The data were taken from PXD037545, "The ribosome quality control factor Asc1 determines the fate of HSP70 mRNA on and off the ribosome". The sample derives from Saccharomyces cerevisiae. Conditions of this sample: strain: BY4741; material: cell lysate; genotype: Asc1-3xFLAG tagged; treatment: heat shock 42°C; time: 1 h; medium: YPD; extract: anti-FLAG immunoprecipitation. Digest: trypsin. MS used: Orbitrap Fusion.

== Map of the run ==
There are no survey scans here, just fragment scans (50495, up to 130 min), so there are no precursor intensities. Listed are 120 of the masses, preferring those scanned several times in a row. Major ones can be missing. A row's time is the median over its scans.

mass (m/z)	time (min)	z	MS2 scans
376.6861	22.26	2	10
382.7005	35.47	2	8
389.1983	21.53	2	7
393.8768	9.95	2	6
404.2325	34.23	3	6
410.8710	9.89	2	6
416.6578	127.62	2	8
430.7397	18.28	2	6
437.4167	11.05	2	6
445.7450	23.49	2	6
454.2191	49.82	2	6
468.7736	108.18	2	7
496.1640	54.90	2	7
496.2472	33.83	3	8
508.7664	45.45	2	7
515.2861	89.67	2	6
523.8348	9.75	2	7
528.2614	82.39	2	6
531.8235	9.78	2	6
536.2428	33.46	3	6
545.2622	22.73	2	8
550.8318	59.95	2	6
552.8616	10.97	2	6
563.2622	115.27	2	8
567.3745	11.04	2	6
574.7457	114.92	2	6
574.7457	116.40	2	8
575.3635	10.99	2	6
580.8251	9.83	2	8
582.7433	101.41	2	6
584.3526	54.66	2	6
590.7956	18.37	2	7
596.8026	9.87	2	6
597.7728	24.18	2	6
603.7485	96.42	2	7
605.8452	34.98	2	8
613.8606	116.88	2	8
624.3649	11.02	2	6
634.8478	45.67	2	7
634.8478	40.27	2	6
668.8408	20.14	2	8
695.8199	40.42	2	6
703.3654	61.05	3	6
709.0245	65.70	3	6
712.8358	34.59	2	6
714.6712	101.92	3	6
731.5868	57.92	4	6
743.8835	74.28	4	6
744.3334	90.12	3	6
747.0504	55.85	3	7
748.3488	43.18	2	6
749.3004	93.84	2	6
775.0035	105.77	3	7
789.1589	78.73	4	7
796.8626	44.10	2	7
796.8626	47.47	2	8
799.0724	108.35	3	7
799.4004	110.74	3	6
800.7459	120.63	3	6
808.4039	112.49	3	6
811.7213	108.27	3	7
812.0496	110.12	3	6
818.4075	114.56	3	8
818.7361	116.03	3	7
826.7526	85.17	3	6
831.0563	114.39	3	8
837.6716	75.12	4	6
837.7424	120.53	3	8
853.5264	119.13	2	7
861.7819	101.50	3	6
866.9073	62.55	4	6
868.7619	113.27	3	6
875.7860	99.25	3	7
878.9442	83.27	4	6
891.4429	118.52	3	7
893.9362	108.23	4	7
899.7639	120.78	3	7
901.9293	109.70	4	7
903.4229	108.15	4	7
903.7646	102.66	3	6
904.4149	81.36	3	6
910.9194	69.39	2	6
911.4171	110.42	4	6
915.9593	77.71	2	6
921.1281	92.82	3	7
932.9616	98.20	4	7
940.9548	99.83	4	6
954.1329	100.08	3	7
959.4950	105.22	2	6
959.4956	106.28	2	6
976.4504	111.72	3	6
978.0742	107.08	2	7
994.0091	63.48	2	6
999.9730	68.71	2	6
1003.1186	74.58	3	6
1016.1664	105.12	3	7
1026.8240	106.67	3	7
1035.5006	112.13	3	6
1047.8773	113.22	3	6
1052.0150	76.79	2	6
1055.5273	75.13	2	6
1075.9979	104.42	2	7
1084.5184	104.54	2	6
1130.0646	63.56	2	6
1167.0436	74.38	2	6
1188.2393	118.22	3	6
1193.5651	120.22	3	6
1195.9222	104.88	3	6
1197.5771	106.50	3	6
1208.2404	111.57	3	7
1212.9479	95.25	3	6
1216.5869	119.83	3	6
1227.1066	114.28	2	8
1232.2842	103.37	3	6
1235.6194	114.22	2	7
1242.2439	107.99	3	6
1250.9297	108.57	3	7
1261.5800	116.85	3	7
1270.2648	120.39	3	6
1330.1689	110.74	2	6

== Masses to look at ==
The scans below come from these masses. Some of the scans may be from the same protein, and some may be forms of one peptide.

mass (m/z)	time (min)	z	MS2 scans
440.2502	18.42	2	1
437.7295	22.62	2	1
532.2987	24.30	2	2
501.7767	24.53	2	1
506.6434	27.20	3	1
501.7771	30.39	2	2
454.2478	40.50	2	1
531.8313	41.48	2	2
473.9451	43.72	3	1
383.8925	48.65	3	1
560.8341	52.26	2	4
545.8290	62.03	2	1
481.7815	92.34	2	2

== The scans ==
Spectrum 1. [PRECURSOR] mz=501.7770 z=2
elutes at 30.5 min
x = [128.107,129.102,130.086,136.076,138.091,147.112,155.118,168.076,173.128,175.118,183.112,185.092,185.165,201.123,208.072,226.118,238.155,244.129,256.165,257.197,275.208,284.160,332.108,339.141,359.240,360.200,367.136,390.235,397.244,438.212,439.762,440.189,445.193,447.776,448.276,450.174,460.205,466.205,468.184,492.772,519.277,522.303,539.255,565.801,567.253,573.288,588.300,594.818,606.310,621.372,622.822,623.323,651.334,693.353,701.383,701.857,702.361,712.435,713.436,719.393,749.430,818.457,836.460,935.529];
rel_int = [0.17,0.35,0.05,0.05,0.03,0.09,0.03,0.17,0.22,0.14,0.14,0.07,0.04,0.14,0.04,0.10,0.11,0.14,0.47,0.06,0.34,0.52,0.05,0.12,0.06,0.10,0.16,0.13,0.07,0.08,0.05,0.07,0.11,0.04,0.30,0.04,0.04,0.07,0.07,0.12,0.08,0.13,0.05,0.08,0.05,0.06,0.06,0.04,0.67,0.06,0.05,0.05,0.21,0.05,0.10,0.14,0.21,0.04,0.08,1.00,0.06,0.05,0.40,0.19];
Best hit: [+27.9949]-VGVLSEDKK
Reliability: 0.90
Alternative assignments: none close
Protein: Small ribosomal subunit protein uS4B (RPS9B, P05755) (or a close relative)
Peaks accounted for:
129.10,y1-18
130.09,y1-17
147.11,y1
173.13,int. LS-28
183.11,int. LS-18
185.09,b2
201.12,int. LS
244.13,int. DK
256.17,a3
257.20,y2-18
275.21,y2
284.16,b3
332.11,int. SED
360.20,y6^2
390.24,y3
397.24,b4
445.19,int. LSED
460.21,int. SEDK
492.77,precursor-18^2
519.28,y4
588.30,y5-18
606.31,y5
701.38,y6-18
702.36,y6-17
719.39,y6
818.46,y7

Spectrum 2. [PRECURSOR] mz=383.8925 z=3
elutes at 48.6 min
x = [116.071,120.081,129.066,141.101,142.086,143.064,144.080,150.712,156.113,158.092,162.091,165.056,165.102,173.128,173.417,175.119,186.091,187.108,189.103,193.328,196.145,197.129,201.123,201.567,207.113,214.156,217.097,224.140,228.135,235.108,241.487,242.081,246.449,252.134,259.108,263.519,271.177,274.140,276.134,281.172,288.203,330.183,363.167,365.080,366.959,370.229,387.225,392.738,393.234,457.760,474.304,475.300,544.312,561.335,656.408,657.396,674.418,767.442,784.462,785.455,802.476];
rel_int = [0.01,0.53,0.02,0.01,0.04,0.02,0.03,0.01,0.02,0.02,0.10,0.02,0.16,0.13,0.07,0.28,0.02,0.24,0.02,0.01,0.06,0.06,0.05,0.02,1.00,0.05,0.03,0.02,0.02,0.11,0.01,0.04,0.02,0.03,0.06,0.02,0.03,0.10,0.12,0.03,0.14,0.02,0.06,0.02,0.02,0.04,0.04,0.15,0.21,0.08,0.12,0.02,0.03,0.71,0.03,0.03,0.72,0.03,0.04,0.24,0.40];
Best hit: ISFQLSK[+58.0055]IR
Reliability: 0.75
Alternative assignments: none close
Protein: Small ribosomal subunit protein uS4B (RPS9B, P05755) (or a close relative), if the peptide is right
Peaks accounted for:
120.08,imm. F
158.09,y1-17
173.13,a2
175.12,y1
201.12,b2
207.11,int. SF-28
217.10,int. SF-18
235.11,int. SF
271.18,y2-17
274.14,int. SK[+58.0055]
276.13,int. FQ
281.17,y4^2
288.20,y2
330.18,b3-18
363.17,int. SFQ
387.23,int. LSK[+58.0055]
392.74,y6-18^2
474.30,y3
544.31,y4-17
561.34,y4
656.41,y5-18
657.40,y5-17
674.42,y5
784.46,y6-18
785.46,y6-17
802.48,y6

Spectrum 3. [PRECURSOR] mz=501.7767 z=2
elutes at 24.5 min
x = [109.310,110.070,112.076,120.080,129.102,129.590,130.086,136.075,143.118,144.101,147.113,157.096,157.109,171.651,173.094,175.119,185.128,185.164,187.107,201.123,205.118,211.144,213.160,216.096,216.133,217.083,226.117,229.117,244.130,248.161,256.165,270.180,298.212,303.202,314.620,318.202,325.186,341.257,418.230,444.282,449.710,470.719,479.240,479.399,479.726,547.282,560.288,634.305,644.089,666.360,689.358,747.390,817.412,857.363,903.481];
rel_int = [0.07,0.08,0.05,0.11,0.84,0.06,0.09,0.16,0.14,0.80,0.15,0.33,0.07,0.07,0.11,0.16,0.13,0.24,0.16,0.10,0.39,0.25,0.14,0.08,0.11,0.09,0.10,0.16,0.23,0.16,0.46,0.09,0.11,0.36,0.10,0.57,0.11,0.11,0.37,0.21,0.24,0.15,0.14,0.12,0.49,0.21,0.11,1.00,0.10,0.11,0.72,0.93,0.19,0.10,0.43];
Best hit: VGVLSEDK[+27.9949]K
Reliability: 0.90
Alternative assignments: none close
Protein: Small ribosomal subunit protein uS4B (RPS9B, P05755) (or a close relative)
Peaks accounted for:
129.10,a2
130.09,y1-17
147.11,y1
157.10,b2
256.17,b3
270.18,int. GVL
303.20,y2
418.23,y3
634.31,y5
747.39,y6
903.48,y8

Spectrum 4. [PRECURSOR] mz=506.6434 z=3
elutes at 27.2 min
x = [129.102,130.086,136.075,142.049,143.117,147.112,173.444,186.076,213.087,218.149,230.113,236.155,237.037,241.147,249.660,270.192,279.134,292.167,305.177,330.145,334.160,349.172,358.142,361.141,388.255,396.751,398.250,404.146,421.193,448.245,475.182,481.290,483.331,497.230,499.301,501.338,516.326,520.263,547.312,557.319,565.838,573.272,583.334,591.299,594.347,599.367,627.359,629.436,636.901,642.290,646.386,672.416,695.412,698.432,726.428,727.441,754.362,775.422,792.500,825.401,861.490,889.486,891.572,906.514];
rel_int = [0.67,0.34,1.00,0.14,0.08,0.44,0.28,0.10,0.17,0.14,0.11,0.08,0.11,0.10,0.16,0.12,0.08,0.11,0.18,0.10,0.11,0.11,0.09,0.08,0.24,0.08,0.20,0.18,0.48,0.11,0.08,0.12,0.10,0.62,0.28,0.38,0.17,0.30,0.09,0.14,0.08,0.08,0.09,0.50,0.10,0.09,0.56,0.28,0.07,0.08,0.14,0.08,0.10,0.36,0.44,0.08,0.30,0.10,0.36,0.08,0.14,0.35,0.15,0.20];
Best hit: RLQTQVYKLGLAK
Reliability: 0.99
Alternative assignments: none close
Protein: Small ribosomal subunit protein uS4B (RPS9B, P05755) (or a close relative)
Peaks accounted for:
129.10,y1-18
130.09,y1-17
136.08,imm. Y
147.11,y1
218.15,y2
230.11,int. QT
241.15,b4-18^2
270.19,b2
292.17,int. YK
305.18,b5-18^2
388.26,y4
396.75,y7^2
398.25,b3
481.29,b4-18
499.30,b4
501.34,y5
557.32,b9-17^2
565.84,b9^2
594.35,b10^2
599.37,a5
627.36,b5
629.44,y6
672.42,y12-18^2
698.43,a6
726.43,b6
792.50,y7
861.49,a7
889.49,b7
891.57,y8

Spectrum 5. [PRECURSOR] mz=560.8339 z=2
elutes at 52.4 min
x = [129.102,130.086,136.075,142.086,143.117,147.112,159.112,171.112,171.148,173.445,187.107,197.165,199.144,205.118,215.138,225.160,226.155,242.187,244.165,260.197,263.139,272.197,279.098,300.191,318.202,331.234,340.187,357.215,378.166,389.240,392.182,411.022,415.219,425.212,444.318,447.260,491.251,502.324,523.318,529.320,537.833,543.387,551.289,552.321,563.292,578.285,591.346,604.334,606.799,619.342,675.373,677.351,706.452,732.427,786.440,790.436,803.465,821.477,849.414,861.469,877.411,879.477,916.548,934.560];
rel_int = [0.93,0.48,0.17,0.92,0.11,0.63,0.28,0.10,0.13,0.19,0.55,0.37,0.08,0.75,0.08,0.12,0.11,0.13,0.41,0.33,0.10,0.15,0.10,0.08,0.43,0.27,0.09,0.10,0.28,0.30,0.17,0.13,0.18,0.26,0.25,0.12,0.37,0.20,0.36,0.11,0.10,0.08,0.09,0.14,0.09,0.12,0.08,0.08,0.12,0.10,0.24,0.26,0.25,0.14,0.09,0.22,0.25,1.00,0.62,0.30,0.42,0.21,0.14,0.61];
Best hit: K[+58.0055]LDYVLALK
Reliability: 0.75
Alternative assignments: none close
Protein: Small ribosomal subunit protein uS4B (RPS9B, P05755) (or a close relative), if the peptide is right
Peaks accounted for:
129.10,y1-18
130.09,y1-17
136.08,imm. Y
147.11,y1
159.11,a1
242.19,y2-18
260.20,y2
272.20,y5^2
300.19,b2
331.23,y3
378.17,int. DYV
392.18,int. LDY
415.22,b3
444.32,y4
447.26,int. YVLA
491.25,int. LDYV
543.39,y5
552.32,precursor-17^2
578.29,b4
677.35,b5
706.45,y6
790.44,b6
803.47,y7-18
821.48,y7
861.47,b7
916.55,y8-18
934.56,y8

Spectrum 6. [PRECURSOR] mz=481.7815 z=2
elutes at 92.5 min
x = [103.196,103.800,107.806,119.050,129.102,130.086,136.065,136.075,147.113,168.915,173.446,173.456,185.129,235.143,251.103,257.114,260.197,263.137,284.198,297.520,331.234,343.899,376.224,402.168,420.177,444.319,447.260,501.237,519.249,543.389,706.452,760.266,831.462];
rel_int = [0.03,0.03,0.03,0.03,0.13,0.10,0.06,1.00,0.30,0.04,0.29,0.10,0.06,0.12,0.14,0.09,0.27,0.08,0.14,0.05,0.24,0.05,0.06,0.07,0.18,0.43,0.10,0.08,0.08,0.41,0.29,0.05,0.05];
Best hit: [+27.9949]-LDYVLALK
Reliability: 0.85
Alternative assignments: none close
Protein: Small ribosomal subunit protein uS4B (RPS9B, P05755) (or a close relative)
Peaks accounted for:
129.10,y1-18
130.09,y1-17
136.08,imm. Y
147.11,y1
185.13,int. LA
257.11,b2
260.20,y2
284.20,int. VLA
331.23,y3
376.22,int. YVL
402.17,b3-18
420.18,b3
444.32,y4
447.26,int. YVLA
501.24,b4-18
519.25,b4
543.39,y5
706.45,y6

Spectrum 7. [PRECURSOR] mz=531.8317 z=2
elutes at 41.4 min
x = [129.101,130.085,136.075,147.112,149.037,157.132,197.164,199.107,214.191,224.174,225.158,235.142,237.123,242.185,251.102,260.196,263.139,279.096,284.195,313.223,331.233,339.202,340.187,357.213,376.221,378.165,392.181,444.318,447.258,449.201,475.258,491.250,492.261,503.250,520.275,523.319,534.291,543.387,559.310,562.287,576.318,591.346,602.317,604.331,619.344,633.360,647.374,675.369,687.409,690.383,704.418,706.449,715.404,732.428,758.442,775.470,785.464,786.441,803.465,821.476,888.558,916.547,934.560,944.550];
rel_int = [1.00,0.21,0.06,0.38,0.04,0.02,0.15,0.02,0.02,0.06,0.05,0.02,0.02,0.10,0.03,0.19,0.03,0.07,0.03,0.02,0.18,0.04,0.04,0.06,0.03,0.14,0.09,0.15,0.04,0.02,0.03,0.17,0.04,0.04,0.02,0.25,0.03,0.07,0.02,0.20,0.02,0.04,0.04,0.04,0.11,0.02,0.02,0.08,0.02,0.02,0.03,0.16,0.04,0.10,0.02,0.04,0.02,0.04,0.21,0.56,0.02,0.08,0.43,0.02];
Compared with scan 6, the neutral mass is about 100.10 Da heavier. Recurring here: that scan's y1, y2, y3, y4, y5 and y6. Moved by the same mass: that scan's b2 to 357.21 (b3 here), b3 to 520.28 (b4 here), b4 to 619.34 (b5 here).
Best hit: KLDYVLALK
Reliability: 0.99
Alternative assignments: none close
Protein: Small ribosomal subunit protein uS4B (RPS9B, P05755) (or a close relative)
Peaks accounted for:
129.10,y1-18
130.09,y1-17
136.08,imm. Y
147.11,y1
214.19,a2
224.17,b2-18
225.16,b2-17
235.14,int. YV-28
242.19,b2
251.10,int. DY-28
260.20,y2
263.14,int. YV
279.10,int. DY
284.20,int. VLA
313.22,y3-18
331.23,y3
339.20,b3-18
340.19,b3-17
357.21,b3
376.22,int. YVL
378.17,int. DYV
392.18,int. LDY
444.32,y4
447.26,int. YVLA
491.25,int. LDYV
503.25,b4-17
520.28,b4
523.32,precursor-17^2
543.39,y5
591.35,a5
602.32,b5-17
619.34,b5
706.45,y6
715.40,b6-17
732.43,b6
775.47,a7
786.44,b7-17
803.47,b7
821.48,y7
888.56,a8
916.55,b8
934.56,y8

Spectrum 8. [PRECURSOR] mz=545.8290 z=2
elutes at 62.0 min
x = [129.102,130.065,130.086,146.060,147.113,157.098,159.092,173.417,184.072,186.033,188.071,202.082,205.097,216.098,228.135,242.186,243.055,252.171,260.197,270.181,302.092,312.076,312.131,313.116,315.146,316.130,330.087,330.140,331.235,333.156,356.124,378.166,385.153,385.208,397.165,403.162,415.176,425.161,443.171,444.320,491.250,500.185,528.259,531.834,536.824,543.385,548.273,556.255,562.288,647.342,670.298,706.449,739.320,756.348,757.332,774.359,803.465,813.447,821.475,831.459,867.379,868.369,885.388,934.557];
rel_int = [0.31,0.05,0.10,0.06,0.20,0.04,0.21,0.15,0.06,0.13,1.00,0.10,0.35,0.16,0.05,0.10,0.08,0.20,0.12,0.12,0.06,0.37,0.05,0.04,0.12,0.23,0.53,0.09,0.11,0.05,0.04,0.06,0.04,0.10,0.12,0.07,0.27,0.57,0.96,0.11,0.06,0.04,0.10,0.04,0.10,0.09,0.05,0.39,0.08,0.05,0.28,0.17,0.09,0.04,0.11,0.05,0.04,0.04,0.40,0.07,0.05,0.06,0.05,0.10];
Against scan 7, the neutral mass is about 27.99 Da heavier. Recurring here: that scan's y1, y2, y3, y4, y5, y6, y7 and y8. Shifted by that mass: that scan's b2 to 270.18, b3 to 385.21, b4 to 548.27, b5 to 647.34, b7 to 831.46.
Best hit: [+27.9949]-KLDYVLALK
Reliability: 0.80
Alternative assignments: K[+27.9949]LDYVLALK, probability 0.10
The fragments leave the site open.
Protein: Small ribosomal subunit protein uS4B (RPS9B, P05755) (or a close relative)
Fragments explained for the leading candidate:
129.10,a1
130.09,y1-17
147.11,y1
157.10,b1
242.19,a2
252.17,b2-18
260.20,y2
270.18,b2
331.24,y3
378.17,int. DYV
385.21,b3
444.32,y4
491.25,int. LDYV
536.82,precursor-18^2
543.39,y5
548.27,b4
647.34,b5
706.45,y6
803.47,y7-18
813.45,b7-18
821.48,y7
831.46,b7
934.56,y8

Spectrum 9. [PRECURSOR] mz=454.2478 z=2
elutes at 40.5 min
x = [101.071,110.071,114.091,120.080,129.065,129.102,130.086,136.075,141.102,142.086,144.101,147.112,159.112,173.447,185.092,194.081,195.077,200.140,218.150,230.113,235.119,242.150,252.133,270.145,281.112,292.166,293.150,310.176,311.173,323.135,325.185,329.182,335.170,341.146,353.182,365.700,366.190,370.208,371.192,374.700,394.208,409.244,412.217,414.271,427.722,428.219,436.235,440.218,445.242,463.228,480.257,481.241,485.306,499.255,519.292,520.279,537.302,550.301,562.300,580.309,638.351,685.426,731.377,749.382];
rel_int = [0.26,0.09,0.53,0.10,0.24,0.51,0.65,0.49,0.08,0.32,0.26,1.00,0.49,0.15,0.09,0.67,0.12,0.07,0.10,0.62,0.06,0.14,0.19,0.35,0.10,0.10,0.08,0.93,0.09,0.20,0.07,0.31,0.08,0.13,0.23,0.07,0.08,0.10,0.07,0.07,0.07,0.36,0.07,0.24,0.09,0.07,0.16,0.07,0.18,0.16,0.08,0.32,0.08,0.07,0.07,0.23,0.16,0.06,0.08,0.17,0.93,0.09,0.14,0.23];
Best hit: [+27.9949]-LQTQVYK
Reliability: 0.90
Alternative assignments: none close
Protein: Small ribosomal subunit protein uS4B (RPS9B, P05755) (or a close relative)
Peaks accounted for:
101.07,imm. Q
114.09,a1
129.10,y1-18
130.09,y1-17
136.08,imm. Y
142.09,b1
147.11,y1
230.11,int. QT
242.15,a2
252.13,b2-18
270.15,b2
292.17,y2-18
293.15,y2-17
310.18,y2
311.17,int. TQV-18
329.18,int. TQV
353.18,b3-18
371.19,b3
374.70,y6-18^2
409.24,y3
445.24,precursor-18^2
481.24,b4-18
499.26,b4
519.29,y4-18
520.28,y4-17
537.30,y4
580.31,b5-18
638.35,y5
749.38,y6-17

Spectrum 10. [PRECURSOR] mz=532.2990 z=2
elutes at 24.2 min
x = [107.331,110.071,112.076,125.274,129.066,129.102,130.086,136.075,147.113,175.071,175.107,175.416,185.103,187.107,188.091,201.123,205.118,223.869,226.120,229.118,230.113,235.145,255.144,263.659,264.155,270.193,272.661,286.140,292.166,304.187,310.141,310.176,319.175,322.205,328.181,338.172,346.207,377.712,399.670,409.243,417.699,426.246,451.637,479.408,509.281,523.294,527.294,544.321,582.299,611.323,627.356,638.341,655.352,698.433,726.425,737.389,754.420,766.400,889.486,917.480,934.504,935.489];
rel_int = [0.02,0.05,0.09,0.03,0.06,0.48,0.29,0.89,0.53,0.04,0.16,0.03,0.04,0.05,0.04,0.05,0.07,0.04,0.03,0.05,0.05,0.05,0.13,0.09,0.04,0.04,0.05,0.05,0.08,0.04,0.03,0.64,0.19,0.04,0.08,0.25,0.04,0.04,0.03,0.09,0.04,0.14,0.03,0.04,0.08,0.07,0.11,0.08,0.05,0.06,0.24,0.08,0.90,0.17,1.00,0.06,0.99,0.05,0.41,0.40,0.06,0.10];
Compared with scan 9, the neutral mass is about 156.10 Da heavier. Recurring here: that scan's y1, y2, y3 and y5. Shifted by that mass: scan 9's b2 to 426.25 (b3 here), b3 to 527.29 (b4 here), b4 to 655.35 (b5 here).
Best hit: [+27.9949]-RLQTQVYK
Reliability: 0.80
Alternative assignments: none close
Protein: Small ribosomal subunit protein uS4B (RPS9B, P05755) (or a close relative), if the peptide is right
Peaks accounted for:
129.10,y1-18
130.09,y1-17
136.08,imm. Y
147.11,y1
185.10,b1
230.11,int. QT
255.14,b4-18^2
270.19,a2
292.17,y2-18
310.18,y2
319.18,b5-18^2
328.18,b5^2
377.71,b6^2
409.24,y3
426.25,b3
509.28,b4-18
523.29,precursor-18^2
527.29,b4
627.36,a5
638.34,y5
655.35,b5
726.43,a6
737.39,b6-17
754.42,b6
766.40,y6
889.49,a7
917.48,b7

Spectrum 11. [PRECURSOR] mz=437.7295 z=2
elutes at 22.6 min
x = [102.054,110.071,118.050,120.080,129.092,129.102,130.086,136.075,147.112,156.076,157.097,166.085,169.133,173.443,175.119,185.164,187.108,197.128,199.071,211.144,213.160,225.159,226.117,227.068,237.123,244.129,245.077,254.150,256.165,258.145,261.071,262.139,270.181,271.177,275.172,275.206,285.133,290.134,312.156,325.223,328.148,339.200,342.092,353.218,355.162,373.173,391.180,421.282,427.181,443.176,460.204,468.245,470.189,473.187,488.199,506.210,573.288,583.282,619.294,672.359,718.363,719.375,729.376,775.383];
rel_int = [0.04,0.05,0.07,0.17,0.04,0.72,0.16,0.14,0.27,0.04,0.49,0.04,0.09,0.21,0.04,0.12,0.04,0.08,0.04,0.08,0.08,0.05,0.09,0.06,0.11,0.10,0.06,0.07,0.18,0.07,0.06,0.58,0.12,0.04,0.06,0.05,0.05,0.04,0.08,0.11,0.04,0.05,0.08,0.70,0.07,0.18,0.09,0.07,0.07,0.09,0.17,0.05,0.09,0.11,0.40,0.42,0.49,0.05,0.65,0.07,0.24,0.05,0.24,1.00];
Relative to scan 3, this peptide measures about 128.09 Da lighter. Recurring here: scan 3's b2, b3 and y1. Moved by the same mass: scan 3's y5 to 506.21 (y4 here), y6 to 619.29 (y5 here), y8 to 775.38 (y7 here).
Best hit: VGVLS[+27.9949]EDK
Reliability: 0.90
Alternative assignments: none close
Protein: Small ribosomal subunit protein uS4B (RPS9B, P05755) (or a close relative)
Peaks accounted for:
102.05,imm. E
129.10,a2
130.09,y1-17
147.11,y1
157.10,b2
185.16,int. VL-28
213.16,int. VL
227.07,int. S[+27.9949]E-18
244.13,y2-18
245.08,int. S[+27.9949]E
256.17,b3
262.14,y2
270.18,int. GVL
373.17,y3-18
391.18,y3
473.19,int. LS[+27.9949]ED
488.20,y4-18
506.21,y4
619.29,y5
718.36,y6
775.38,y7

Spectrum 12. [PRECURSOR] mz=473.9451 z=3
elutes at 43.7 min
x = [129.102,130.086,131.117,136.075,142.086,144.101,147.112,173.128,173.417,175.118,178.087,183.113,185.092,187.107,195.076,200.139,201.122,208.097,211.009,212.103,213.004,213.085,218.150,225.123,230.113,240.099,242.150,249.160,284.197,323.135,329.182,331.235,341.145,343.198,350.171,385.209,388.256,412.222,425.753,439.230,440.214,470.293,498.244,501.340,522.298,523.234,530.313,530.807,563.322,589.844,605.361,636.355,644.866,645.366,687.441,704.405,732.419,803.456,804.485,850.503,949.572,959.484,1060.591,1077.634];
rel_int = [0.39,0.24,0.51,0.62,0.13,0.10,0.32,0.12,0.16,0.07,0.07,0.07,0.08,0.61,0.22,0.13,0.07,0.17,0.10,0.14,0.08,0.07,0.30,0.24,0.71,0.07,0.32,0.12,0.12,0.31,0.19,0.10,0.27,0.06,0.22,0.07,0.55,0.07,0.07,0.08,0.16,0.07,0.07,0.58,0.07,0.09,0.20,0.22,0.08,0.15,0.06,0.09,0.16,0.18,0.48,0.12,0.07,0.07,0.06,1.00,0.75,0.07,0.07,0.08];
Against scan 4, the neutral mass is about 98.09 Da lighter. Recurring here: scan 4's y1, y2, y4 and y5.
Best hit: LQTQVYK[+58.0055]LGLAK
Reliability: 0.75
Alternative assignments: none close
Protein: Small ribosomal subunit protein uS4B (RPS9B, P05755) (or a close relative), if the peptide is right
Peaks accounted for:
129.10,y1-18
130.09,y1-17
136.08,imm. Y
147.11,y1
200.14,y2-18
201.12,y2-17
212.10,int. QT-18
218.15,y2
225.12,b2-17
230.11,int. QT
242.15,b2
284.20,int. LGL
329.18,int. TQV
331.24,y3
343.20,b3
350.17,int. YK[+58.0055]
388.26,y4
425.75,y7^2
501.34,y5
530.81,y9-17^2
589.84,y10^2
644.87,y11-18^2
645.37,y11-17^2
687.44,y6
850.50,y7
949.57,y8
1077.63,y9

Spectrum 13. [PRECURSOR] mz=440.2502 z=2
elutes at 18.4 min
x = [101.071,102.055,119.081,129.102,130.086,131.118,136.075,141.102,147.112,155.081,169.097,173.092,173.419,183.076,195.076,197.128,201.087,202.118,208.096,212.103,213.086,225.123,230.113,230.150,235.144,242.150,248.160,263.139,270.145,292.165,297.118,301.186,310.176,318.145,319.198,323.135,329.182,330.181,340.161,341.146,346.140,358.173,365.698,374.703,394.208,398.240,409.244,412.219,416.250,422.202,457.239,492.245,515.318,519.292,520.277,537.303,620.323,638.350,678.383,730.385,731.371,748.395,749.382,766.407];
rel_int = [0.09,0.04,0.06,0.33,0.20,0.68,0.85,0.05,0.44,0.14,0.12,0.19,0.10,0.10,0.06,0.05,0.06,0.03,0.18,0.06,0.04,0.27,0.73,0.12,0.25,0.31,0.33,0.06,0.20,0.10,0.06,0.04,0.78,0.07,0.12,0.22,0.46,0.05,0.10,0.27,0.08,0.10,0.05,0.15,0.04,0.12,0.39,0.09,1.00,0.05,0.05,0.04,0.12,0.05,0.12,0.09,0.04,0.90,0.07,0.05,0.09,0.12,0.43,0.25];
Against scan 9, the neutral mass is about 28.00 Da lighter. Recurring here: scan 9's y1, y2, y3, y4 and y5. Shifted by that mass: scan 9's b2 to 242.15.
Best hit: LQTQVYK
Reliability: 0.99
Alternative assignments: none close
Protein: Small ribosomal subunit protein uS4B (RPS9B, P05755) (or a close relative)
Peaks accounted for:
101.07,imm. Q
129.10,y1-18
130.09,y1-17
136.08,imm. Y
147.11,y1
202.12,int. QT-28
212.10,int. QT-18
225.12,b2-17
230.11,int. QT
235.14,int. VY-28
242.15,b2
263.14,int. VY
292.17,y2-18
310.18,y2
329.18,int. TQV
340.16,int. QTQ-18
358.17,int. QTQ
374.70,y6-18^2
409.24,y3
457.24,int. QTQV
492.25,int. TQVY
519.29,y4-18
520.28,y4-17
537.30,y4
638.35,y5
748.40,y6-18
749.38,y6-17
766.41,y6
Another precursor seems to contribute: EAYVPATK (2+), giving b2 201.09, y2 248.16, y3 319.20, y4 416.25, y5 515.32, y6 678.38

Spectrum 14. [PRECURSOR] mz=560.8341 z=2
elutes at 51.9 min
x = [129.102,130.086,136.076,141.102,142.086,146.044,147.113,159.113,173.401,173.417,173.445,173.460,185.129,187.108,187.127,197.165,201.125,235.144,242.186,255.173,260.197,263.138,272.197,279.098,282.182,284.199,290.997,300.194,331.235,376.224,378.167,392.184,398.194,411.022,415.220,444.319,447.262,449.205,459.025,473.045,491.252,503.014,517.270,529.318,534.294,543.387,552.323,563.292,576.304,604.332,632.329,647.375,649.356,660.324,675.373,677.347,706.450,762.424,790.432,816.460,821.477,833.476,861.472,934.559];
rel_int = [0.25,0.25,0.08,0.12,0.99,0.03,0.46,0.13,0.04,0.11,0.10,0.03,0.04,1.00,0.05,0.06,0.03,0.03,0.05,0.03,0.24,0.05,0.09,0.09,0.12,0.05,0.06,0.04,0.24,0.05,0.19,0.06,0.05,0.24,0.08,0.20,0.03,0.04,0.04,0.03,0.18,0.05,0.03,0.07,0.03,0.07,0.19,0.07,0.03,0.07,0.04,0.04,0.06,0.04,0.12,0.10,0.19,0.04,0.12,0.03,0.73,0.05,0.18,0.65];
Against scan 7, the neutral mass is about 58.00 Da heavier. The peaks in common include that scan's y1, y2, y3, y4, y5, y6, y7 and y8. Moved by the same mass: that scan's b2 to 300.19, b3 to 415.22, b5 to 677.35, b6 to 790.43, b7 to 861.47.
Best hit: K[+58.0055]LDYVLALK
Reliability: 0.75
Alternative assignments: none close
Protein: Small ribosomal subunit protein uS4B (RPS9B, P05755) (or a close relative), if the peptide is right
Peaks accounted for:
129.10,y1-18
130.09,y1-17
136.08,imm. Y
147.11,y1
159.11,a1
185.13,int. LA
235.14,int. YV-28
242.19,y2-18
260.20,y2
263.14,int. YV
272.20,y5^2
279.10,int. DY
282.18,b2-18
284.20,int. VLA
300.19,b2
331.24,y3
376.22,int. YVL
378.17,int. DYV
392.18,int. LDY
398.19,b3-17
415.22,b3
444.32,y4
447.26,int. YVLA
491.25,int. LDYV
543.39,y5
552.32,precursor-17^2
649.36,a5
660.32,b5-17
677.35,b5
706.45,y6
790.43,b6
821.48,y7
833.48,a7
861.47,b7
934.56,y8

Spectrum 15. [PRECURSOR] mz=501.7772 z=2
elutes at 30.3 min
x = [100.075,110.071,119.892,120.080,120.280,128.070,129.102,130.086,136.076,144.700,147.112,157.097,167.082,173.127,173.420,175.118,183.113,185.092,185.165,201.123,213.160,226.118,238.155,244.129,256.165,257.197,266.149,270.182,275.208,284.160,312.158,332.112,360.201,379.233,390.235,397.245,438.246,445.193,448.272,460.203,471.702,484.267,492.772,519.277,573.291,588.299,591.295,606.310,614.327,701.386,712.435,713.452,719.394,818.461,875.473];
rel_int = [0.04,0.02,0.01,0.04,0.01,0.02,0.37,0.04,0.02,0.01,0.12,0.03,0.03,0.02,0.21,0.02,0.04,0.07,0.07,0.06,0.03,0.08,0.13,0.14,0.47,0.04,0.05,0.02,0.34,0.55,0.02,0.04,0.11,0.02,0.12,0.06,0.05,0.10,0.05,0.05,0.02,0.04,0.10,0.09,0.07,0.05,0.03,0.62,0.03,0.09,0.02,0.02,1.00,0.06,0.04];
Same precursor as scan 1 and at about the same time. The peaks in common include that scan's y1, y2, y3, y4, y5, y6, y6^2 and y7.
Best hit: [+27.9949]-VGVLSEDKK
Reliability: 0.90
Alternative assignments: none close
Protein: Small ribosomal subunit protein uS4B (RPS9B, P05755) (or a close relative)
Peaks accounted for:
100.08,a1
128.07,b1
129.10,y1-18
130.09,y1-17
147.11,y1
157.10,a2
167.08,b2-18
173.13,int. LS-28
183.11,int. LS-18
185.09,b2
185.17,int. VL-28
201.12,int. LS
213.16,int. VL
244.13,int. DK
256.17,a3
257.20,y2-18
266.15,b3-18
270.18,int. GVL
275.21,y2
284.16,b3
332.11,int. SED
360.20,y6^2
379.23,b4-18
390.24,y3
397.25,b4
438.25,y8^2
445.19,int. LSED
460.20,int. SEDK
492.77,precursor-18^2
519.28,y4
588.30,y5-18
606.31,y5
701.39,y6-18
719.39,y6
818.46,y7

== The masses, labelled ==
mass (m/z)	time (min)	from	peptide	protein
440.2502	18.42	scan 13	LQTQVYK	RPS9B (or a close relative)
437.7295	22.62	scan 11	VGVLS[+27.9949]EDK	RPS9B (or a close relative)
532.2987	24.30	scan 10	[+27.9949]-RLQTQVYK (uncertain)	RPS9B (or a close relative), if the peptide is right
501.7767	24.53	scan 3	VGVLSEDK[+27.9949]K	RPS9B (or a close relative)
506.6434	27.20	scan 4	RLQTQVYKLGLAK	RPS9B (or a close relative)
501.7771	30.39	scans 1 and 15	[+27.9949]-VGVLSEDKK	RPS9B (or a close relative)
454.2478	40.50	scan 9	[+27.9949]-LQTQVYK	RPS9B (or a close relative)
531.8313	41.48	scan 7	KLDYVLALK	RPS9B (or a close relative)
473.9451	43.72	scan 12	LQTQVYK[+58.0055]LGLAK (uncertain)	RPS9B (or a close relative), if the peptide is right
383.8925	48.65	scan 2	ISFQLSK[+58.0055]IR (uncertain)	RPS9B (or a close relative), if the peptide is right
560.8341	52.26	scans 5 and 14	K[+58.0055]LDYVLALK (uncertain)	RPS9B (or a close relative), if the peptide is right
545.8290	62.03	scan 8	[+27.9949]-KLDYVLALK (site uncertain)	RPS9B (or a close relative)
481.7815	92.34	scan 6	[+27.9949]-LDYVLALK	RPS9B (or a close relative)

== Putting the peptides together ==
- Scans 1, 3, 4, 6, 7, 8, 9, 11, 13 and 15: 6 peptides of Small ribosomal subunit protein uS4B (RPS9B, P05755). These scans cover residues 83-100 and 108-120 of its 195 residues. Each could also come from a close relative. Scans 2, 5, 10, 12 and 14 may belong here too.